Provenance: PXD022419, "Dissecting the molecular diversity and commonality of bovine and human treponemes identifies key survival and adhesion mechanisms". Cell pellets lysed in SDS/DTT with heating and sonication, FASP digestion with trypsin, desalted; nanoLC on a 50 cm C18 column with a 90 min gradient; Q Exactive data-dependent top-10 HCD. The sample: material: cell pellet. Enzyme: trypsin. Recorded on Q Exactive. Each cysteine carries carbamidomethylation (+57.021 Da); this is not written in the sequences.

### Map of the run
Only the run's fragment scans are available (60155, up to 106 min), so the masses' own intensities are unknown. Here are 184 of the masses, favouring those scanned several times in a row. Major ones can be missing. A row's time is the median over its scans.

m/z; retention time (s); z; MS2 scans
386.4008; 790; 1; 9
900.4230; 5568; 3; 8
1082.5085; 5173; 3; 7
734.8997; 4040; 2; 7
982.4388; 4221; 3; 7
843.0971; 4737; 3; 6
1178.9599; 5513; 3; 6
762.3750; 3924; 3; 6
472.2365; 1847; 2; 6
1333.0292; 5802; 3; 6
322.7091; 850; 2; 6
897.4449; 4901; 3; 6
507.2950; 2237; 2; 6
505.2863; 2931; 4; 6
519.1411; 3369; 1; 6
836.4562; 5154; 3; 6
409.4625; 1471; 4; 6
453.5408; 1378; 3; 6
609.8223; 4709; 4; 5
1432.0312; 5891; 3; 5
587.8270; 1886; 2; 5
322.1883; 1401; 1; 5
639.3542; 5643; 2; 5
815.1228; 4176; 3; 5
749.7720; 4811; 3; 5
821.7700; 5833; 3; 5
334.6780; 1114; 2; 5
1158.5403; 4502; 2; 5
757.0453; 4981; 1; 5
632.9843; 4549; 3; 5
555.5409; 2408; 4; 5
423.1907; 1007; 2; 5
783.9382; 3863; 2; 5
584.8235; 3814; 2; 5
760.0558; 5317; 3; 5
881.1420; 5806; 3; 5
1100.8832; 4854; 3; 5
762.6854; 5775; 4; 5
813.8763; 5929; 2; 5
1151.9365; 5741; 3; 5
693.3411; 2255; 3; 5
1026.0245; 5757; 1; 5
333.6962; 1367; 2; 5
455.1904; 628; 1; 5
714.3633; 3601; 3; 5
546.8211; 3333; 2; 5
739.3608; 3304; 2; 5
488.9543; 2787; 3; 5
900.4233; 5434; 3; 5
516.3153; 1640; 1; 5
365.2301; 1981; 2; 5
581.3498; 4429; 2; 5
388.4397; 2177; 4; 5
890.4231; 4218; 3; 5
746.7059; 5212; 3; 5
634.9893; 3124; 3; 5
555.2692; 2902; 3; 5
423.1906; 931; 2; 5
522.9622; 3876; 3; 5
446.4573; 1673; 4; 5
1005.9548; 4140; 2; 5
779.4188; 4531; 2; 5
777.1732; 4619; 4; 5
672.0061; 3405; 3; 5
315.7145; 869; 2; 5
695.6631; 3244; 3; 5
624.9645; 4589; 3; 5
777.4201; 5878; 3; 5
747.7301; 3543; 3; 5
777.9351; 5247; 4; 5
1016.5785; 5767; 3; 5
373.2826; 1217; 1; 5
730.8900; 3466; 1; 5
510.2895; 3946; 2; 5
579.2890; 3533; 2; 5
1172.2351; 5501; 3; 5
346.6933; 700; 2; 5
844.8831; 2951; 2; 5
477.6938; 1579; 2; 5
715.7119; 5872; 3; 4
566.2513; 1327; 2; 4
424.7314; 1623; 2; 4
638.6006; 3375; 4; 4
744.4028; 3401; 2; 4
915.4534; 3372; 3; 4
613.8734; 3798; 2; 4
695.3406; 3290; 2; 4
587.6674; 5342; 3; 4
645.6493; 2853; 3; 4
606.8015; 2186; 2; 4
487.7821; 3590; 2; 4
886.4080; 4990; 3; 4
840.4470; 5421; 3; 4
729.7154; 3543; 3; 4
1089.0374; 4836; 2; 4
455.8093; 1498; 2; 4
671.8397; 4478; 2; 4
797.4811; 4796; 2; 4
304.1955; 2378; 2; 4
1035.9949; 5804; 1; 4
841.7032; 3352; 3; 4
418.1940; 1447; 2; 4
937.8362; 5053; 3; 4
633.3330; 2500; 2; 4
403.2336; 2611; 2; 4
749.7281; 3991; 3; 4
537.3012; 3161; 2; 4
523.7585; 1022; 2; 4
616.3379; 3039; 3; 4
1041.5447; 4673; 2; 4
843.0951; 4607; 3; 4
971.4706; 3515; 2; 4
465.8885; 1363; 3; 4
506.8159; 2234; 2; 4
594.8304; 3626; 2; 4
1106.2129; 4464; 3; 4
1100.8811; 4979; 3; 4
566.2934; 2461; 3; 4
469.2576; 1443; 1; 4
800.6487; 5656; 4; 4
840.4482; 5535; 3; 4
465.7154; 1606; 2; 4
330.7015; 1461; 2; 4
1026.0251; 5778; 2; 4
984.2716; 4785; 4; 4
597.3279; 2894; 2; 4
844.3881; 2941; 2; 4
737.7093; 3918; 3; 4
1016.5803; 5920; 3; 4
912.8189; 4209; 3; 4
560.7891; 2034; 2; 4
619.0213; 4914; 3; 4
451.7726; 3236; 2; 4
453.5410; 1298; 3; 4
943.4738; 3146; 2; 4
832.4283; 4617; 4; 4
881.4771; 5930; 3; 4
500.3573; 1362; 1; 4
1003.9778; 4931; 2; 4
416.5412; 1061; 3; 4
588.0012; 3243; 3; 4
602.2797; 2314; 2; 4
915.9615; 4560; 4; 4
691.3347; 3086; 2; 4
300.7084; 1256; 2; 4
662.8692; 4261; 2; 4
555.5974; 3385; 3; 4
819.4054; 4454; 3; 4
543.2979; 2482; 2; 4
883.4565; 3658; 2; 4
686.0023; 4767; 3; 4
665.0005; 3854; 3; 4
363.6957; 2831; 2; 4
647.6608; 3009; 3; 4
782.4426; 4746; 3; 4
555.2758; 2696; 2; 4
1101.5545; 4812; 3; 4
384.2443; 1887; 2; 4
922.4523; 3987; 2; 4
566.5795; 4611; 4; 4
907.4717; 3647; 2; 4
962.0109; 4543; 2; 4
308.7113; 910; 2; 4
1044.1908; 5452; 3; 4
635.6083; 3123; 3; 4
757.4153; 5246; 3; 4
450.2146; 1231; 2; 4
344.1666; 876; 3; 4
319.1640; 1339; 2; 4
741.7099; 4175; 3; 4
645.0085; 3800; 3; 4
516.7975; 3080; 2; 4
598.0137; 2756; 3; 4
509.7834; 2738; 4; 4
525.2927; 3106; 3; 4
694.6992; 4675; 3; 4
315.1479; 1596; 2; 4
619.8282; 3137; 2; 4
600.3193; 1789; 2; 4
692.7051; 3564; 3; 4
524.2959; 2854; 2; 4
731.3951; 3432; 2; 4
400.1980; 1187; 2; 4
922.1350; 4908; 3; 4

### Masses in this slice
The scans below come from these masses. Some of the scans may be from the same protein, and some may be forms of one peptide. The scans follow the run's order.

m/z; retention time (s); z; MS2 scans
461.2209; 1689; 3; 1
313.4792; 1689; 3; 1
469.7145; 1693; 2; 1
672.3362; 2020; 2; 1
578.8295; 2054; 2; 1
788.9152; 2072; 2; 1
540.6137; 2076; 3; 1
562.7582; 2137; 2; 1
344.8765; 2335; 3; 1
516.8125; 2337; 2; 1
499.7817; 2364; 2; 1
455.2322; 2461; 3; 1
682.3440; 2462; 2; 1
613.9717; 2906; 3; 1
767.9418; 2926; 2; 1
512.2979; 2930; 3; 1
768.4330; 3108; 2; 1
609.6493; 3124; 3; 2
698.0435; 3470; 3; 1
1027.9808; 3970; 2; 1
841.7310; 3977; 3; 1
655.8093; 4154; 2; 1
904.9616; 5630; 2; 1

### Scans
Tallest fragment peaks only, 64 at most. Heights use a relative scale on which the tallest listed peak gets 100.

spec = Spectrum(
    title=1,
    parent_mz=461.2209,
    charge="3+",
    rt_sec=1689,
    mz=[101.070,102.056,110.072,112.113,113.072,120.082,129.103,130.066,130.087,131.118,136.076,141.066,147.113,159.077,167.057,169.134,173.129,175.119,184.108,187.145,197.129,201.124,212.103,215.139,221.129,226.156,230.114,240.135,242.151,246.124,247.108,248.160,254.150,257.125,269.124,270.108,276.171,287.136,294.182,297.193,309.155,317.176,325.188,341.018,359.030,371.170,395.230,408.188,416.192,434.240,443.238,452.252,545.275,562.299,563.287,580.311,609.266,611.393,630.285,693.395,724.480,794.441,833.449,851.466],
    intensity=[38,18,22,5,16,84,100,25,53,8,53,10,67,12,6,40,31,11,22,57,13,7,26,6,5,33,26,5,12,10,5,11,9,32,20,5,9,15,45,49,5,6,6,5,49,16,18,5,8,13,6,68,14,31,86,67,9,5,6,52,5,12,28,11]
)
Top candidate: EKSWELSNCTK, 90%
Matched peaks: 147.113: y1 | 248.160: y2 | 408.188: y3 | 609.266: y5 | 129.103: y1-H2O | 130.087: y1-NH3 | 240.135: b2-H2O | 257.125: b4-H2O^2 | 102.056: a1
Likely also present: AGTIQGTFK, charge 2, m/z 461.75; its peaks: 230.114: b3 | 294.182: y2 | 395.230: y3 | 452.252: y4 | 580.311: y5 | 693.395: y6 | 794.441: y7 | 851.466: y8

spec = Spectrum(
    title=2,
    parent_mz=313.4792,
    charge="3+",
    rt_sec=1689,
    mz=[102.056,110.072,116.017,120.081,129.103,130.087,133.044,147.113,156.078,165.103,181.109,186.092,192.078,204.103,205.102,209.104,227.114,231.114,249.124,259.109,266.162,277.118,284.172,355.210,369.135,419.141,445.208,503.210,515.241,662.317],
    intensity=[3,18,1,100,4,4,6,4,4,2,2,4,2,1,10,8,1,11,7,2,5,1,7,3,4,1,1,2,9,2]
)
Top candidate: FEFCAHK, 99%
Matched peaks: 147.113: y1 | 284.172: y2 | 355.210: y3 | 515.241: y4 | 662.317: y5 | 277.118: b2 | 129.103: y1-H2O | 130.087: y1-NH3 | 266.162: y2-H2O | 259.109: b2-H2O | 249.124: a2 | 181.109: AH-CO internal | 209.104: AH internal | 369.135: CAH internal | 102.056: imm E | 110.072: imm H | 120.081: imm F | 133.044: imm C(cam)

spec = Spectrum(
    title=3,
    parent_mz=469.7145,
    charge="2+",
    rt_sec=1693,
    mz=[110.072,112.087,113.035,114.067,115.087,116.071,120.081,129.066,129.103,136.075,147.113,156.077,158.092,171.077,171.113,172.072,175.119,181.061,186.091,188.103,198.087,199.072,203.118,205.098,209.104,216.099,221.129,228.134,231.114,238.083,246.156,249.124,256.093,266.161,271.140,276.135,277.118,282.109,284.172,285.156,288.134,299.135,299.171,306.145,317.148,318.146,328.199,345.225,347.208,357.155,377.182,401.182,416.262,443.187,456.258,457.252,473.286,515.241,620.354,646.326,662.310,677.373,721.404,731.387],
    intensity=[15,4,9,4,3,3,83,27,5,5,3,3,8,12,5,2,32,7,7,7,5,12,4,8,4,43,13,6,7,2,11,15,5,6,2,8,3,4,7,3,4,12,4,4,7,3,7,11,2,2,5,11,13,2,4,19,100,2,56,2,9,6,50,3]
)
Same neutral mass as scan 2, in a different charge state and at about the same time. Shared peaks include scan 2's b2, y1, y2, y4 and y5.
Top candidate: FEFCAHK, 95%
Matched peaks: 147.113: y1 | 284.172: y2 | 515.241: y4 | 662.310: y5 | 277.118: b2 | 129.103: y1-H2O | 266.161: y2-H2O | 249.124: a2 | 110.072: imm H | 120.081: imm F
Likely also present: TNTFGAVAR, charge 2, m/z 468.75; its peaks: 175.119: y1 | 216.099: b2 | 246.156: y2 | 317.148: b3 | 345.225: y3 | 416.262: y4 | 473.286: y5 | 620.354: y6 | 721.404: y7

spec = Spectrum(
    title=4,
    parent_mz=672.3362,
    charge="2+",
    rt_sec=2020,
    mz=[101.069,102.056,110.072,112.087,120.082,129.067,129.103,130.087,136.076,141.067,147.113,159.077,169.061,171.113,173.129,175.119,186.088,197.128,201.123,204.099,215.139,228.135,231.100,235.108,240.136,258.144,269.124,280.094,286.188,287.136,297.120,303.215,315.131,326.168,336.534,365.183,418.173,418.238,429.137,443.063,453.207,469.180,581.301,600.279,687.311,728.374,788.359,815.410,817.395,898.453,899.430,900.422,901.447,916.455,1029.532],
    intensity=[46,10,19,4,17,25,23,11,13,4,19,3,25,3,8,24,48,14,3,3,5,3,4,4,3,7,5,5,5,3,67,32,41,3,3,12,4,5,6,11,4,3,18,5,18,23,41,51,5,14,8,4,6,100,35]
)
Top candidate: EGQITSFYDRK, 99%
Matched peaks: 147.113: y1 | 303.215: y2 | 418.238: y3 | 581.301: y4 | 728.374: y5 | 815.410: y6 | 916.455: y7 | 1029.532: y8 | 315.131: b3 | 129.103: y1-H2O | 130.087: y1-NH3 | 286.188: y2-NH3 | 898.453: y7-H2O | 899.430: y7-NH3 | 169.061: b2-H2O | 297.120: b3-H2O | 102.056: a1 | 159.077: a2 | 287.136: a3 | 186.088: GQ internal | 197.128: IT-H2O internal | 215.139: IT internal | 235.108: SF internal | 112.087: imm R-NH3 | 120.082: imm F | 136.076: imm Y

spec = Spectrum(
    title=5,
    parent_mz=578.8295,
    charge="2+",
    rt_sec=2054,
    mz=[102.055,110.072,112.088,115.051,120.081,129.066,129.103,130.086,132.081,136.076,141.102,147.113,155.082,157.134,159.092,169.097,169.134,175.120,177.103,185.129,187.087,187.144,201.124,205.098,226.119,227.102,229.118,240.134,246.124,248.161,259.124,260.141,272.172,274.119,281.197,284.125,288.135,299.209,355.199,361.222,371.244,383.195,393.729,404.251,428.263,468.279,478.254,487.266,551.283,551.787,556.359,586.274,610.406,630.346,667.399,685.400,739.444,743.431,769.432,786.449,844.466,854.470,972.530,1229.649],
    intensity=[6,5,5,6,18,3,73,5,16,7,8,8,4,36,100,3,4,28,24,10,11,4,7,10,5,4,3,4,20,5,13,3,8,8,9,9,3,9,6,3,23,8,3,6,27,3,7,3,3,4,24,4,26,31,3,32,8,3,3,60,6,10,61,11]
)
Top candidate: ALWTEKGPVR, 99%
Matched peaks: 175.120: y1 | 371.244: y3 | 428.263: y4 | 556.359: y5 | 685.400: y6 | 786.449: y7 | 393.729: y7^2 | 972.530: y8 | 185.129: b2 | 478.254: y8-NH3^2 | 157.134: a2 | 155.082: GP internal | 260.141: WT-CO internal | 288.135: WT internal | 102.055: imm E | 112.088: imm R-NH3 | 159.092: imm W
Likely also present: GKIIIPEGVTK, charge 2, m/z 577.86; its peaks: 147.113: y1 | 248.161: y2 | 299.209: b3 | 404.251: y4 | 630.346: y6 | 743.431: y7

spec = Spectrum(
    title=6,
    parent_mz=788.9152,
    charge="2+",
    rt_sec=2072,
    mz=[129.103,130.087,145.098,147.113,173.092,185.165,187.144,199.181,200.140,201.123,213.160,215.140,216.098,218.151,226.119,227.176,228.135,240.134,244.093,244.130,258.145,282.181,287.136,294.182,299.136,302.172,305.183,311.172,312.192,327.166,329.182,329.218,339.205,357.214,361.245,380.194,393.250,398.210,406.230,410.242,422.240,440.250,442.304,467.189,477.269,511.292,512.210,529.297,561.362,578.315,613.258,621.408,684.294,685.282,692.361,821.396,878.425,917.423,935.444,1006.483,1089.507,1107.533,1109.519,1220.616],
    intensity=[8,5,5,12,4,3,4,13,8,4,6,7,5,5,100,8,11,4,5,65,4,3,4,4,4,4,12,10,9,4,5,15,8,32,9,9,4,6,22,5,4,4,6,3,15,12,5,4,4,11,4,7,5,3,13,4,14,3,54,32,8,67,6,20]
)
Top candidate: GSVLITAGGENTATSAK, 99%
Matched peaks: 147.113: y1 | 218.151: y2 | 305.183: y3 | 406.230: y4 | 477.269: y5 | 578.315: y6 | 692.361: y7 | 821.396: y8 | 878.425: y9 | 935.444: y10 | 1006.483: y11 | 1107.533: y12 | 1220.616: y13 | 244.130: b3 | 357.214: b4 | 129.103: y1-H2O | 130.087: y1-NH3 | 200.140: y2-H2O | 201.123: y2-NH3 | 226.119: b3-H2O | 339.205: b4-H2O | 329.218: a4 | 145.098: TA-CO internal | 173.092: TA internal | 185.165: VL-CO internal | 187.144: IT-CO internal | 199.181: LI-CO internal | 213.160: VL internal | 215.140: IT internal | 216.098: NT internal | 227.176: LI internal | 244.093: EN internal | 287.136: NTA internal

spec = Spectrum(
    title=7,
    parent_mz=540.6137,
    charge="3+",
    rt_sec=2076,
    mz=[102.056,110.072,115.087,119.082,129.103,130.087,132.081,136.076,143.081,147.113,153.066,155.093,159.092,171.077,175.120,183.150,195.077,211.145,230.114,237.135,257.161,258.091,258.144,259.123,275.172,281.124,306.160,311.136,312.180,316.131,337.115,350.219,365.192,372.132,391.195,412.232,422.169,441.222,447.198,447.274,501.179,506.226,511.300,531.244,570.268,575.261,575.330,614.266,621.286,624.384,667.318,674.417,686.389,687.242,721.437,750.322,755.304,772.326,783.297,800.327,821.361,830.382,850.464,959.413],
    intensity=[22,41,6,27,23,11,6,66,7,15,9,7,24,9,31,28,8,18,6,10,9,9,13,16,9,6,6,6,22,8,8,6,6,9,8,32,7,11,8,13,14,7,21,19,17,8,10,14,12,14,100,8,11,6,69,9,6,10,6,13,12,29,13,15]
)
Top candidate: LPCNEEGVPLVHQK, 99%
Matched peaks: 147.113: y1 | 275.172: y2 | 412.232: y3 | 511.300: y4 | 624.384: y5 | 721.437: y6 | 211.145: b2 | 614.266: b5 | 800.327: b7 | 129.103: y1-H2O | 130.087: y1-NH3 | 257.161: y2-H2O | 258.144: y2-NH3 | 783.297: b7-NH3 | 183.150: a2 | 350.219: LVH internal | 365.192: VHQ internal | 372.132: PCN internal | 447.274: PLVH internal | 501.179: PCNE internal | 575.330: PLVHQ internal | 687.242: PCNEEG internal | 102.056: imm E | 110.072: imm H
Likely also present: EGTSTWEYPEEHR, charge 3, m/z 540.90; its peaks: 175.120: y1 | 312.180: y2 | 441.222: y3 | 570.268: y4 | 667.318: y5 | 830.382: y6

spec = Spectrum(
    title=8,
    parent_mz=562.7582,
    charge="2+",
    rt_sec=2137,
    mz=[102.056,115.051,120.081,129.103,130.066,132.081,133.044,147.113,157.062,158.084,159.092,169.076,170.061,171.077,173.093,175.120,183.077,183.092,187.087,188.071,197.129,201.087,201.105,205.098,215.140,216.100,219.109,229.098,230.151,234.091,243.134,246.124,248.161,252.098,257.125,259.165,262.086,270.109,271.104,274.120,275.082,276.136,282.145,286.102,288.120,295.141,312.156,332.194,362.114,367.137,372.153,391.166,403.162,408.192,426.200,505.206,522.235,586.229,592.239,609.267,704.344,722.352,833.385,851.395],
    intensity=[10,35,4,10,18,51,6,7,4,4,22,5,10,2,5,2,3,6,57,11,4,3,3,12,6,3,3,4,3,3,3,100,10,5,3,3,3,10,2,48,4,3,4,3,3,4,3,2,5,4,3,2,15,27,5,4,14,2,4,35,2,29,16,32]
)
Relative to scan 1, this peptide measures about 257.14 Da lighter. Recurring here: that scan's y1, y2, y3 and y5.
Top candidate: SWELSNCTK, 99%
Matched peaks: 147.113: y1 | 248.161: y2 | 408.192: y3 | 522.235: y4 | 609.267: y5 | 722.352: y6 | 851.395: y7 | 426.200: y7^2 | 274.120: b2 | 403.162: b3 | 129.103: y1-H2O | 230.151: y2-H2O | 391.166: y3-NH3 | 505.206: y4-NH3 | 592.239: y5-NH3 | 704.344: y6-H2O | 833.385: y7-H2O | 246.124: a2 | 215.140: EL-CO internal | 234.091: CT-CO internal | 243.134: EL internal | 262.086: CT internal | 275.082: NC internal | 362.114: SNC internal | 102.056: imm E | 133.044: imm C(cam) | 159.092: imm W

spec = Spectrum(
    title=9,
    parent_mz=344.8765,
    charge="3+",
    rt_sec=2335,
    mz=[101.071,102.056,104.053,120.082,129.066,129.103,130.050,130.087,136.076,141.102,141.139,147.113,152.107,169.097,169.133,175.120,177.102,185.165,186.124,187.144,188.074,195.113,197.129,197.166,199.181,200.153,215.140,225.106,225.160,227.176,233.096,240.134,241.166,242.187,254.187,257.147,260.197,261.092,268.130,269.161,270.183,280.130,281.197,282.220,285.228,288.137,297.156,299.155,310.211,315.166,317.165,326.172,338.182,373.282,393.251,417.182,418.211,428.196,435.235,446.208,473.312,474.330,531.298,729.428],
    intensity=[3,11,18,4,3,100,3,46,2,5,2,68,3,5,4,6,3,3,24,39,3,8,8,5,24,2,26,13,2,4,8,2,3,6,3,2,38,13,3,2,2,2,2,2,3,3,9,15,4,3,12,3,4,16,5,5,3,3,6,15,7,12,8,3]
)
Top candidate: GKMELTLIK, 99%
Matched peaks: 147.113: y1 | 260.197: y2 | 373.282: y3 | 187.144: y3^2 | 474.330: y4 | 186.124: b2 | 317.165: b3 | 446.208: b4 | 129.103: y1-H2O | 130.087: y1-NH3 | 242.187: y2-H2O | 169.097: b2-NH3 | 299.155: b3-H2O | 428.196: b4-H2O | 418.211: a4 | 197.129: LT-H2O internal | 199.181: LI-CO internal | 215.140: LT internal | 227.176: LI internal | 233.096: ME-CO internal | 261.092: ME internal | 102.056: imm E | 104.053: imm M

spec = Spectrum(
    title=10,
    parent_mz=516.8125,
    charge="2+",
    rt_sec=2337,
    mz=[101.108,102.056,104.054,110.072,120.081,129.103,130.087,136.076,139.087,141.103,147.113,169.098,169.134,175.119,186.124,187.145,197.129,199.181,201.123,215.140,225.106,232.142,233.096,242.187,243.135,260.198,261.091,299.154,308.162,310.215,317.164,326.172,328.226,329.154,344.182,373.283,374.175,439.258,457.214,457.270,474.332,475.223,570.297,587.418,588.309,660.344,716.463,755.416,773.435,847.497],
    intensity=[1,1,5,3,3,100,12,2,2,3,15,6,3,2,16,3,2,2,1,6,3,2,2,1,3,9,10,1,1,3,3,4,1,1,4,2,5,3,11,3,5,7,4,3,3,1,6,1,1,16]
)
Same neutral mass as scan 9, in a different charge state and at about the same time. The peaks in common include that scan's b2, b3, y1, y2, y3 and y4.
Top candidate: GKMELTLIK, 99%
Matched peaks: 147.113: y1 | 260.198: y2 | 373.283: y3 | 474.332: y4 | 587.418: y5 | 716.463: y6 | 847.497: y7 | 186.124: b2 | 317.164: b3 | 660.344: b6 | 773.435: b7 | 129.103: y1-H2O | 130.087: y1-NH3 | 242.187: y2-H2O | 169.098: b2-NH3 | 299.154: b3-H2O | 755.416: b7-H2O | 310.215: LTL-H2O internal | 326.172: ELT-H2O internal | 328.226: LTL internal | 344.182: ELT internal | 374.175: MEL internal | 457.270: ELTL internal | 475.223: MELT internal | 101.108: imm K | 102.056: imm E | 104.054: imm M

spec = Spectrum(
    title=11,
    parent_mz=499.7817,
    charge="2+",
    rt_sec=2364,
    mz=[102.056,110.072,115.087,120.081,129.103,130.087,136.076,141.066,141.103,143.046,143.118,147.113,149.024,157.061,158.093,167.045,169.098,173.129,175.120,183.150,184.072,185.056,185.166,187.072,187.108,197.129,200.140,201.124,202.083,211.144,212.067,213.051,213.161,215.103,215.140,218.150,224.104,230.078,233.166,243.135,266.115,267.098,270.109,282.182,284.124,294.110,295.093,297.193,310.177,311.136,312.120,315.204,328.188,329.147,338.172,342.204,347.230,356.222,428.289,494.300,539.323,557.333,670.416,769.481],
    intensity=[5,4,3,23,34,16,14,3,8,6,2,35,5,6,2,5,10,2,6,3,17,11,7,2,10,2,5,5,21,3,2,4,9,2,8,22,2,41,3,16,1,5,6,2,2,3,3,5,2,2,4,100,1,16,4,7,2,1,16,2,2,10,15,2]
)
Top candidate: NDVIEIPAK, 99%
Matched peaks: 147.113: y1 | 218.150: y2 | 315.204: y3 | 428.289: y4 | 557.333: y5 | 670.416: y6 | 769.481: y7 | 230.078: b2 | 329.147: b3 | 129.103: y1-H2O | 130.087: y1-NH3 | 200.140: y2-H2O | 201.124: y2-NH3 | 297.193: y3-H2O | 539.323: y5-H2O | 212.067: b2-H2O | 213.051: b2-NH3 | 311.136: b3-H2O | 312.120: b3-NH3 | 202.083: a2 | 141.103: PA-CO internal | 169.098: PA internal | 183.150: IP-CO internal | 185.166: VI-CO internal | 187.108: DV-CO internal | 211.144: IP internal | 213.161: VI internal | 215.103: DV internal | 215.140: IE-CO internal | 243.135: IE internal | 282.182: IPA internal | 328.188: DVI internal | 342.204: VIE internal | 356.222: IEI internal | 102.056: imm E

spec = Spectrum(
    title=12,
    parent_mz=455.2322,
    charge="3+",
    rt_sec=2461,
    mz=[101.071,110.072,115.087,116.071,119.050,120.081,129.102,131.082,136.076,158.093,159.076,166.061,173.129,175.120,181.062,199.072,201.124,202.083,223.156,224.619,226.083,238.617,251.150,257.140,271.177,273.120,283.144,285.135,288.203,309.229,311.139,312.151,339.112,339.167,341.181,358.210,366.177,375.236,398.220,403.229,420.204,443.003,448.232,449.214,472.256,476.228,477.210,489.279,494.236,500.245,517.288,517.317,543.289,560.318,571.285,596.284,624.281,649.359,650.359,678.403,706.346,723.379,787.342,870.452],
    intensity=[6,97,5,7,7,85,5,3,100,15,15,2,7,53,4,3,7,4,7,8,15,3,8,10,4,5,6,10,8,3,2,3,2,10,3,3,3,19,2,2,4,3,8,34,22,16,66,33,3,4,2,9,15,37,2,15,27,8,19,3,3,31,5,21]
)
Top candidate: QDIHFYANSLR, 99%
Matched peaks: 175.120: y1 | 288.203: y2 | 375.236: y3 | 489.279: y4 | 560.318: y5 | 723.379: y6 | 870.452: y7 | 494.236: b4 | 158.093: y1-NH3 | 271.177: y2-NH3 | 358.210: y3-NH3 | 472.256: y4-NH3 | 543.289: y5-NH3 | 706.346: y6-NH3 | 226.083: b2-H2O | 339.167: b3-H2O | 476.228: b4-H2O | 477.210: b4-NH3 | 238.617: b4-H2O^2 | 624.281: b5-NH3 | 312.151: b5-H2O^2 | 787.342: b6-NH3 | 101.071: a1 | 173.129: SL-CO internal | 201.124: SL internal | 202.083: NS internal | 223.156: IH-CO internal | 251.150: IH internal | 257.140: HF-CO internal | 273.120: ANS internal | 283.144: FY-CO internal | 285.135: HF internal | 311.139: FY internal | 366.177: DIH internal | 398.220: IHF internal | 110.072: imm H | 120.081: imm F | 136.076: imm Y

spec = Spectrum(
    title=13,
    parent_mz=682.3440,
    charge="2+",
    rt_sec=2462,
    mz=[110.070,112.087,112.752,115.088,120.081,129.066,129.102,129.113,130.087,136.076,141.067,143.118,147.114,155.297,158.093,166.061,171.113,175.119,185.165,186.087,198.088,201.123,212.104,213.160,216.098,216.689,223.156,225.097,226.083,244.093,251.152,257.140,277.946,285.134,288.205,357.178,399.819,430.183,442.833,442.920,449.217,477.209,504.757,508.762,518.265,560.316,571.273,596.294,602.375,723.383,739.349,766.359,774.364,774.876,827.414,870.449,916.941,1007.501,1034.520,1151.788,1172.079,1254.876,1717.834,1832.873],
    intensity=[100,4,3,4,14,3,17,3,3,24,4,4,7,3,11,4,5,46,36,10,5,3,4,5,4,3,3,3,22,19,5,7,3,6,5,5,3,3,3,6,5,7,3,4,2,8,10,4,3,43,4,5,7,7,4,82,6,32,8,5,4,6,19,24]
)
The same neutral mass as scan 12, at another charge and at about the same time. The peaks in common include scan 12's y1, y2, y5, y6 and y7.
Top candidate: QDIHFYANSLR, 99%
Matched peaks: 175.119: y1 | 288.205: y2 | 560.316: y5 | 723.383: y6 | 870.449: y7 | 1007.501: y8 | 244.093: b2 | 357.178: b3 | 158.093: y1-NH3 | 226.083: b2-H2O | 477.209: b4-NH3 | 216.098: a2 | 186.087: AN internal | 201.123: SL internal | 223.156: IH-CO internal | 251.152: IH internal | 257.140: HF-CO internal | 285.134: HF internal | 110.070: imm H | 112.087: imm R-NH3 | 120.081: imm F | 129.113: imm R | 136.076: imm Y

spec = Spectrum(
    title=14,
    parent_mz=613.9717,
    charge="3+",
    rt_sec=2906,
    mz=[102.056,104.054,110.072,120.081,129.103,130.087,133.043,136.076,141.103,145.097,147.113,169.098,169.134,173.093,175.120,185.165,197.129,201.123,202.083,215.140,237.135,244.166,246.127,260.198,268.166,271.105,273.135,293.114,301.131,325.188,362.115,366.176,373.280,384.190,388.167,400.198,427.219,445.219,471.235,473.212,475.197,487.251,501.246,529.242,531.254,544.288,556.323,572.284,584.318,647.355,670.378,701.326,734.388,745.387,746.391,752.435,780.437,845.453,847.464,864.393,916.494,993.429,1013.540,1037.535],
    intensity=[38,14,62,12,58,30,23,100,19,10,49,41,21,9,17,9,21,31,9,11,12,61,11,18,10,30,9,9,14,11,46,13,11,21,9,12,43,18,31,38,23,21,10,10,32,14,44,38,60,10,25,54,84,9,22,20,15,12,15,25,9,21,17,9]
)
Top candidate: ATYHVEYEISNCIIK, 99%
Matched peaks: 147.113: y1 | 260.198: y2 | 373.280: y3 | 647.355: y5 | 734.388: y6 | 847.464: y7 | 173.093: b2 | 473.212: b4 | 572.284: b5 | 701.326: b6 | 864.393: b7 | 993.429: b8 | 129.103: y1-H2O | 130.087: y1-NH3 | 145.097: a2 | 445.219: a4 | 544.288: a5 | 362.115: SNC internal | 366.176: HVE internal | 388.167: NCI internal | 400.198: YHV internal | 475.197: ISNC internal | 501.246: TYHV internal | 529.242: YHVE internal | 102.056: imm E | 110.072: imm H | 133.043: imm C(cam) | 136.076: imm Y

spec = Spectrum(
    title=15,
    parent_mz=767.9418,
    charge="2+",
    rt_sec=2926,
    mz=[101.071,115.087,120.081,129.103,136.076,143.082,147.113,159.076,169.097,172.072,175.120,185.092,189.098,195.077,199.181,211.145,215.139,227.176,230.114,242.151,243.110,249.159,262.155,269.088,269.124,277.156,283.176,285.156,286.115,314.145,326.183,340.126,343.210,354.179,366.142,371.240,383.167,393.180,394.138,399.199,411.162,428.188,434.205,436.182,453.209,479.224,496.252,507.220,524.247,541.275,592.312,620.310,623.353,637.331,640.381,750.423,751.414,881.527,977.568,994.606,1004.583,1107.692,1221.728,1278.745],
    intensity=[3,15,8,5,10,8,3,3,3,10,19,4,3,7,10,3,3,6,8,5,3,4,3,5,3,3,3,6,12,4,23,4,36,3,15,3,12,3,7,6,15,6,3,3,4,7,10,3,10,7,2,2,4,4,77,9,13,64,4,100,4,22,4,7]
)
Top candidate: AANGNILIQPSIPAR, 99%
Matched peaks: 175.120: y1 | 343.210: y3 | 640.381: y6 | 881.527: y8 | 994.606: y9 | 1107.692: y10 | 1221.728: y11 | 1278.745: y12 | 143.082: b2 | 314.145: b4 | 428.188: b5 | 541.275: b6 | 326.183: y3-NH3 | 623.353: y6-NH3 | 751.414: y7-NH3 | 977.568: y9-NH3 | 411.162: b5-NH3 | 524.247: b6-NH3 | 637.331: b7-NH3 | 750.423: b8-NH3 | 115.087: a2 | 169.097: PA internal | 172.072: NG internal | 185.092: PS internal | 199.181: IL-CO internal | 211.145: IP internal | 227.176: IL internal | 242.151: IQ internal | 243.110: ANG internal | 285.156: GNI internal | 286.115: NGN internal | 399.199: NGNI internal | 101.071: imm Q

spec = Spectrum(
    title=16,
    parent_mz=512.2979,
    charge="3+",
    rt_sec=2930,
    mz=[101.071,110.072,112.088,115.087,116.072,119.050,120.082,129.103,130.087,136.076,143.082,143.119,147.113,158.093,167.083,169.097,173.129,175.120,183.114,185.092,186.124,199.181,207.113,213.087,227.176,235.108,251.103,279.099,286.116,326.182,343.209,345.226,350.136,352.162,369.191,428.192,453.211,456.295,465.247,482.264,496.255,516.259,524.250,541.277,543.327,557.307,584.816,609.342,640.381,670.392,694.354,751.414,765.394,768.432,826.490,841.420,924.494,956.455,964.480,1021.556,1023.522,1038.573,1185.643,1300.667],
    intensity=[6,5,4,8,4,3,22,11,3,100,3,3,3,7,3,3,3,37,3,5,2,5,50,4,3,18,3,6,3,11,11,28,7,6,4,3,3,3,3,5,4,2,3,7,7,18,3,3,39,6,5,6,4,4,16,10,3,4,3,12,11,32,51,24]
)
Same neutral mass as scan 15, at another charge and at about the same time. Recurring here: scan 15's b2, b5, b6, y1, y3 and y6.
Top candidate: AANGNILIQPSIPAR, 99%
Matched peaks: 175.120: y1 | 343.209: y3 | 456.295: y4 | 543.327: y5 | 640.381: y6 | 768.432: y7 | 143.082: b2 | 428.192: b5 | 541.277: b6 | 158.093: y1-NH3 | 326.182: y3-NH3 | 751.414: y7-NH3 | 524.250: b6-NH3 | 115.087: a2 | 286.116: NGN internal | 101.071: imm Q | 112.088: imm R-NH3
Likely also present: AYDFPDRIPDAVR, charge 3, m/z 512.26; its peaks: 235.108: b2 | 345.226: y3 | 350.136: b3 | 557.307: y5 | 670.392: y6 | 826.490: y7 | 1038.573: y9 | 1185.643: y10 | 1300.667: y11

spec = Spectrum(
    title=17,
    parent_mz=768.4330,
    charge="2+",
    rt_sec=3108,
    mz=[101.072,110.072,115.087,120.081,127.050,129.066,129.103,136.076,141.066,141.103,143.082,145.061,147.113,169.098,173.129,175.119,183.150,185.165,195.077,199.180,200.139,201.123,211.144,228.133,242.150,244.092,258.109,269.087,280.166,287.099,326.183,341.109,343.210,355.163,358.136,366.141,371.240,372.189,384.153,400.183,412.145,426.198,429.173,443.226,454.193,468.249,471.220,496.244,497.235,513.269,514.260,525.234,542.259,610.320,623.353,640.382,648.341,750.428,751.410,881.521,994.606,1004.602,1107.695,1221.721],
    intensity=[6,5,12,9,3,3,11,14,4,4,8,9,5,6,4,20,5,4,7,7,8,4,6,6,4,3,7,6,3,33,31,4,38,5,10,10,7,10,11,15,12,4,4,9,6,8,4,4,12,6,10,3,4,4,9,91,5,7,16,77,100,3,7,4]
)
Against scan 16, this peptide measures about 0.98 Da heavier. The peaks in common include scan 16's b2, y1, y3 and y6. Shifted by that mass: that scan's b5 to 429.173, b6 to 542.259.
Top candidate: AAN(+0.98)GNILIQPSIPAR, 99%
Matched peaks: 175.119: y1 | 343.210: y3 | 640.382: y6 | 881.521: y8 | 994.606: y9 | 1107.695: y10 | 143.082: b2 | 258.109: b3 | 429.173: b5 | 542.259: b6 | 326.183: y3-NH3 | 623.353: y6-NH3 | 412.145: b5-NH3 | 525.234: b6-NH3 | 115.087: a2 | 514.260: a6 | 141.103: PA-CO internal | 169.098: PA internal | 173.129: SI-CO internal | 183.150: IP-CO internal | 200.139: NI-CO internal | 201.123: SI internal | 211.144: IP internal | 228.133: NI internal | 242.150: IQ internal | 244.092: AN(+0.98)G internal | 287.099: N(+0.98)GN internal | 358.136: AN(+0.98)GN internal | 400.183: N(+0.98)GNI internal | 101.072: imm Q

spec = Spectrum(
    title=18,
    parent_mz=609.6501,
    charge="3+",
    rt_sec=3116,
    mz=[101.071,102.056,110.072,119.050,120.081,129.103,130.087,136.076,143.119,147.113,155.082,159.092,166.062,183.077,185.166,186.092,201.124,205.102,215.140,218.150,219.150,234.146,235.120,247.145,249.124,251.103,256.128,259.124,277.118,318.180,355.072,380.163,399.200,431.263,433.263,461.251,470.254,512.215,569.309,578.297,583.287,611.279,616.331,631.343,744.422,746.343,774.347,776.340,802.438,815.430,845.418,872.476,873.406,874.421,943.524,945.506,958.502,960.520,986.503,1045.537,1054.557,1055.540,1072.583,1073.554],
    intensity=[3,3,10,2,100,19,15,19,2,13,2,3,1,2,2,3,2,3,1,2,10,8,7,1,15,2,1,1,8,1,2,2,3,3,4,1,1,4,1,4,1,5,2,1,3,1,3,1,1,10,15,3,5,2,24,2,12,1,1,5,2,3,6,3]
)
Top candidate: FVYSFFPHTGQVQAAK, 90%
Matched peaks: 147.113: y1 | 218.150: y2 | 802.438: y8 | 470.254: y9^2 | 247.145: b2 | 129.103: y1-H2O | 130.087: y1-NH3 | 201.124: y2-NH3 | 461.251: y9-H2O^2 | 219.150: a2 | 235.120: PH internal | 251.103: YS internal | 101.071: imm Q | 110.072: imm H | 120.081: imm F | 136.076: imm Y

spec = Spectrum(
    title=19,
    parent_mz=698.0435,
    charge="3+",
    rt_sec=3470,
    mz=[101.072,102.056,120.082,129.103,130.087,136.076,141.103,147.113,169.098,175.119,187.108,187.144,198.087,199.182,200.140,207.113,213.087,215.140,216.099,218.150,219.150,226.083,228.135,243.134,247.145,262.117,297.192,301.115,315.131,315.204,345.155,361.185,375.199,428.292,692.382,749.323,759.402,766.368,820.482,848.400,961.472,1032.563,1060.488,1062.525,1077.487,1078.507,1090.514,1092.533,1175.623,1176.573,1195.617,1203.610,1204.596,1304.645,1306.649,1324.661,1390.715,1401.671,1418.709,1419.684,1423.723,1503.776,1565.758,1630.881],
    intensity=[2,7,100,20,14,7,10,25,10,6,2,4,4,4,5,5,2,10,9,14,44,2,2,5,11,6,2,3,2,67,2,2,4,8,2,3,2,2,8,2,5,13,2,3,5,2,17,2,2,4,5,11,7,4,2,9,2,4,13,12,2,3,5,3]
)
Against scan 11, this peptide measures about 1093.56 Da heavier. Shared peaks include scan 11's y1, y2, y3 and y4.
Top candidate: VFNTLSFERNDVIEIPAK, 90%
Matched peaks: 147.113: y1 | 218.150: y2 | 315.204: y3 | 428.292: y4 | 759.402: y13^2 | 1630.881: y14 | 247.145: b2 | 361.185: b3 | 129.103: y1-H2O | 130.087: y1-NH3 | 200.140: y2-H2O | 297.192: y3-H2O | 219.150: a2 | 141.103: PA-CO internal | 169.098: PA internal | 187.144: TL-CO internal | 198.087: NT-H2O internal | 215.140: TL internal | 216.099: NT internal | 243.134: IE internal | 262.117: FN internal | 102.056: imm E | 120.082: imm F

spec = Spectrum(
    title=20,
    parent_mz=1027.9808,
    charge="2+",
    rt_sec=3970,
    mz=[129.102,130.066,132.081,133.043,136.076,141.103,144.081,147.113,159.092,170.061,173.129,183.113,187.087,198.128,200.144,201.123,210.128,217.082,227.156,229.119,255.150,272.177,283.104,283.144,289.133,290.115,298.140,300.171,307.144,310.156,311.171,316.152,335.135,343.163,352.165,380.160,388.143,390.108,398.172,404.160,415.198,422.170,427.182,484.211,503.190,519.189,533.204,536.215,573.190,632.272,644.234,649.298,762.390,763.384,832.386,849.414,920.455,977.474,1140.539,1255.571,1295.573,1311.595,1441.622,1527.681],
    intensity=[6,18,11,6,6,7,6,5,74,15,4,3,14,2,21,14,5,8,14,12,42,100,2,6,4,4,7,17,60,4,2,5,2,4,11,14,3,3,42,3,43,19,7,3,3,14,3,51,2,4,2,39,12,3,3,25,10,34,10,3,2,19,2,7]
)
Top candidate: WIDLSEGNYGASLLNDCK, 99%
Matched peaks: 147.113: y1 | 307.144: y2 | 422.170: y3 | 536.215: y4 | 649.298: y5 | 762.390: y6 | 849.414: y7 | 920.455: y8 | 977.474: y9 | 1140.539: y10 | 1311.595: y12 | 1527.681: y14 | 300.171: b2 | 415.198: b3 | 129.102: y1-H2O | 289.133: y2-H2O | 290.115: y2-NH3 | 404.160: y3-H2O | 519.189: y4-NH3 | 632.272: y5-NH3 | 832.386: y7-NH3 | 272.177: a2 | 173.129: LS-CO internal | 183.113: LS-H2O internal | 201.123: LS internal | 217.082: SE internal | 229.119: ID internal | 298.140: DLS-H2O internal | 316.152: DLS internal | 335.135: GNY internal | 343.163: LND internal | 390.108: NDC internal | 503.190: LNDC internal | 133.043: imm C(cam) | 136.076: imm Y | 159.092: imm W

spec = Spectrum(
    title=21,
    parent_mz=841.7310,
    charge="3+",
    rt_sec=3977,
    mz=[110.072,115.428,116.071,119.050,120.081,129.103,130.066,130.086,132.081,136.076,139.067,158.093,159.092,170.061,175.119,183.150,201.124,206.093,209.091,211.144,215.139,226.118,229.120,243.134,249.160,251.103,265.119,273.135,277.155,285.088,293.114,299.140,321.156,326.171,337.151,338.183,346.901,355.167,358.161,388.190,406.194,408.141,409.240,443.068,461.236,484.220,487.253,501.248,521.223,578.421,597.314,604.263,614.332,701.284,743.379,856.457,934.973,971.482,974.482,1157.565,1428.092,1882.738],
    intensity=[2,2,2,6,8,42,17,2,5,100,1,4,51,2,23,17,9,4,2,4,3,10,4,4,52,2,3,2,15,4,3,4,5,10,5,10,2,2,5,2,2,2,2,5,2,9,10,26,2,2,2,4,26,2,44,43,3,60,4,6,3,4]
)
Top candidate: LYEDKPIDYDNWDIEIYYR, 99%
Matched peaks: 175.119: y1 | 338.183: y2 | 501.248: y3 | 614.332: y4 | 743.379: y5 | 856.457: y6 | 971.482: y7 | 1157.565: y8 | 277.155: b2 | 406.194: b3 | 521.223: b4 | 974.482: b8 | 158.093: y1-NH3 | 321.156: y2-NH3 | 484.220: y3-NH3 | 388.190: b3-H2O | 249.160: a2 | 183.150: PI-CO internal | 201.124: ID-CO internal | 211.144: PI internal | 215.139: IE-CO internal | 229.120: ID internal | 243.134: IE internal | 265.119: YE-CO internal | 293.114: YE internal | 326.171: PID internal | 358.161: DIE internal | 408.141: YED internal | 604.263: PIDYD internal | 136.076: imm Y | 159.092: imm W

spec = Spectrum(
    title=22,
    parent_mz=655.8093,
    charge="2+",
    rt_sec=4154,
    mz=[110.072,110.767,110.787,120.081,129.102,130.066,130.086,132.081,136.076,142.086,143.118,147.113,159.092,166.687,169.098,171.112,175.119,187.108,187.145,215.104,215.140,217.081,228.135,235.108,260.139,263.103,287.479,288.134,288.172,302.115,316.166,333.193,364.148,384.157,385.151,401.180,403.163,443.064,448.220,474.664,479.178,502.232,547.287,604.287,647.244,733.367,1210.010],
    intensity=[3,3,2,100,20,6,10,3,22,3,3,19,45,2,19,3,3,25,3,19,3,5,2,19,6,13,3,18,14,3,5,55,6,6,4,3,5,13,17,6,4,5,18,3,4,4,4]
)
Top candidate: VDFDTWVDWK, 99%
Matched peaks: 147.113: y1 | 333.193: y2 | 448.220: y3 | 547.287: y4 | 733.367: y5 | 215.104: b2 | 129.102: y1-H2O | 130.086: y1-NH3 | 316.166: y2-NH3 | 187.108: a2 | 217.081: DT internal | 235.108: DF-CO internal | 260.139: TW-CO internal | 263.103: DF internal | 288.134: TW internal | 302.115: DW internal | 364.148: FDT internal | 385.151: DTW-H2O internal | 401.180: WVD internal | 403.163: DTW internal | 479.178: DFDT internal | 502.232: DTWV internal | 120.081: imm F | 159.092: imm W

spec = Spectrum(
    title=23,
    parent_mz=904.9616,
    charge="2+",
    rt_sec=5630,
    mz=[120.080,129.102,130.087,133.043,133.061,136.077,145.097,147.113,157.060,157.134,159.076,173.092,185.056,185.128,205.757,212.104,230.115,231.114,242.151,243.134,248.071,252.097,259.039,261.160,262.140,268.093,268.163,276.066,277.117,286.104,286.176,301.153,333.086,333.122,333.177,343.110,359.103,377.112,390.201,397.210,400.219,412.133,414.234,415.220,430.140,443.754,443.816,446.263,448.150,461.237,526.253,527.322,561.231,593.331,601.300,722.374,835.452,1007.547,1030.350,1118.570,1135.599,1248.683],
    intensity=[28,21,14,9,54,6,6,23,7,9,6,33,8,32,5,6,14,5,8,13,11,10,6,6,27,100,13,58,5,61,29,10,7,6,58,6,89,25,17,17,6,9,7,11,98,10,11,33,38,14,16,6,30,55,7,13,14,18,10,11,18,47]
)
Top candidate: DCTALLQTALEFIADK, 99%
Matched peaks: 147.113: y1 | 262.140: y2 | 333.177: y3 | 446.263: y4 | 593.331: y5 | 722.374: y6 | 835.452: y7 | 1007.547: y9 | 1135.599: y10 | 1248.683: y11 | 276.066: b2 | 377.112: b3 | 448.150: b4 | 561.231: b5 | 129.102: y1-H2O | 130.087: y1-NH3 | 1118.570: y10-NH3 | 359.103: b3-H2O | 430.140: b4-H2O | 248.071: a2 | 145.097: TA-CO internal | 157.134: AL-CO internal | 173.092: TA internal | 185.128: AL internal | 212.104: QT-H2O internal | 230.115: QT internal | 242.151: LQ internal | 243.134: LE internal | 261.160: FI internal | 268.163: TAL-H2O internal | 277.117: EF internal | 286.176: TAL internal | 301.153: QTA internal | 333.122: CTA internal | 390.201: LEF internal | 414.234: LQTA internal | 415.220: TALE internal | 461.237: ALEF internal | 120.080: imm F | 133.043: imm C(cam)

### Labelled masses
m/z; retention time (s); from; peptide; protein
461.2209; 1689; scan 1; EKSWELSNCTK; Alpha-mannosidase (A0AAE6ISU0)
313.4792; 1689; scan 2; FEFCAHK; Alpha-mannosidase (A0AAE6ISU0)
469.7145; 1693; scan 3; FEFCAHK; Alpha-mannosidase (A0AAE6ISU0)
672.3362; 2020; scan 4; EGQITSFYDRK; Alpha-mannosidase (A0AAE6ISU0)
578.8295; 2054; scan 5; ALWTEKGPVR; Alpha-mannosidase (A0AAE6ISU0)
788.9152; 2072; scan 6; GSVLITAGGENTATSAK; Alpha-mannosidase (A0AAE6ISU0)
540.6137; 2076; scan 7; LPCNEEGVPLVHQK; Alpha-mannosidase (A0AAE6ISU0)
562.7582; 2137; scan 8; SWELSNCTK; Alpha-mannosidase (A0AAE6ISU0)
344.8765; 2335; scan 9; GKMELTLIK; Alpha-mannosidase (A0AAE6ISU0)
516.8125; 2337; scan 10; GKMELTLIK; Alpha-mannosidase (A0AAE6ISU0)
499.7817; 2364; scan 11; NDVIEIPAK; Alpha-mannosidase (A0AAE6ISU0)
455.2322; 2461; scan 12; QDIHFYANSLR; Alpha-mannosidase (A0AAE6ISU0)
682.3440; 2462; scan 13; QDIHFYANSLR; Alpha-mannosidase (A0AAE6ISU0)
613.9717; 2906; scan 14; ATYHVEYEISNCIIK; Alpha-mannosidase (A0AAE6ISU0)
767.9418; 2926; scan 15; AANGNILIQPSIPAR; Alpha-mannosidase (A0AAE6ISU0)
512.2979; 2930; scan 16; AANGNILIQPSIPAR; Alpha-mannosidase (A0AAE6ISU0)
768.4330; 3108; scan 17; AAN(+0.98)GNILIQPSIPAR; Alpha-mannosidase (A0AAE6ISU0)
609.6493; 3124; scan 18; FVYSFFPHTGQVQAAK; Alpha-mannosidase (A0AAE6ISU0)
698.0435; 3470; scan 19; VFNTLSFERNDVIEIPAK; Alpha-mannosidase (A0AAE6ISU0)
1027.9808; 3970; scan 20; WIDLSEGNYGASLLNDCK; Alpha-mannosidase (A0AAE6ISU0)
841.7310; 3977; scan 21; LYEDKPIDYDNWDIEIYYR; Alpha-mannosidase (A0AAE6ISU0)
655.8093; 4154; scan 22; VDFDTWVDWK; Alpha-mannosidase (A0AAE6ISU0)
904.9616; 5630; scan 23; DCTALLQTALEFIADK; Alpha-mannosidase (A0AAE6ISU0)

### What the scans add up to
- Scans 1, 2, 3, 4, 5, 6, 7, 8, 9, 10, 11, 12, 13, 14, 15, 16, 17, 18, 19, 20, 21, 22 and 23: 18 peptides of Alpha-mannosidase (FUT82_03790, A0AAE6ISU0, Treponema phagedenis). These scans cover residues 598-613, 621-638, 644-689, 713-723, 740-815, 858-882, 890-898 and 914-929 of its 1040 residues.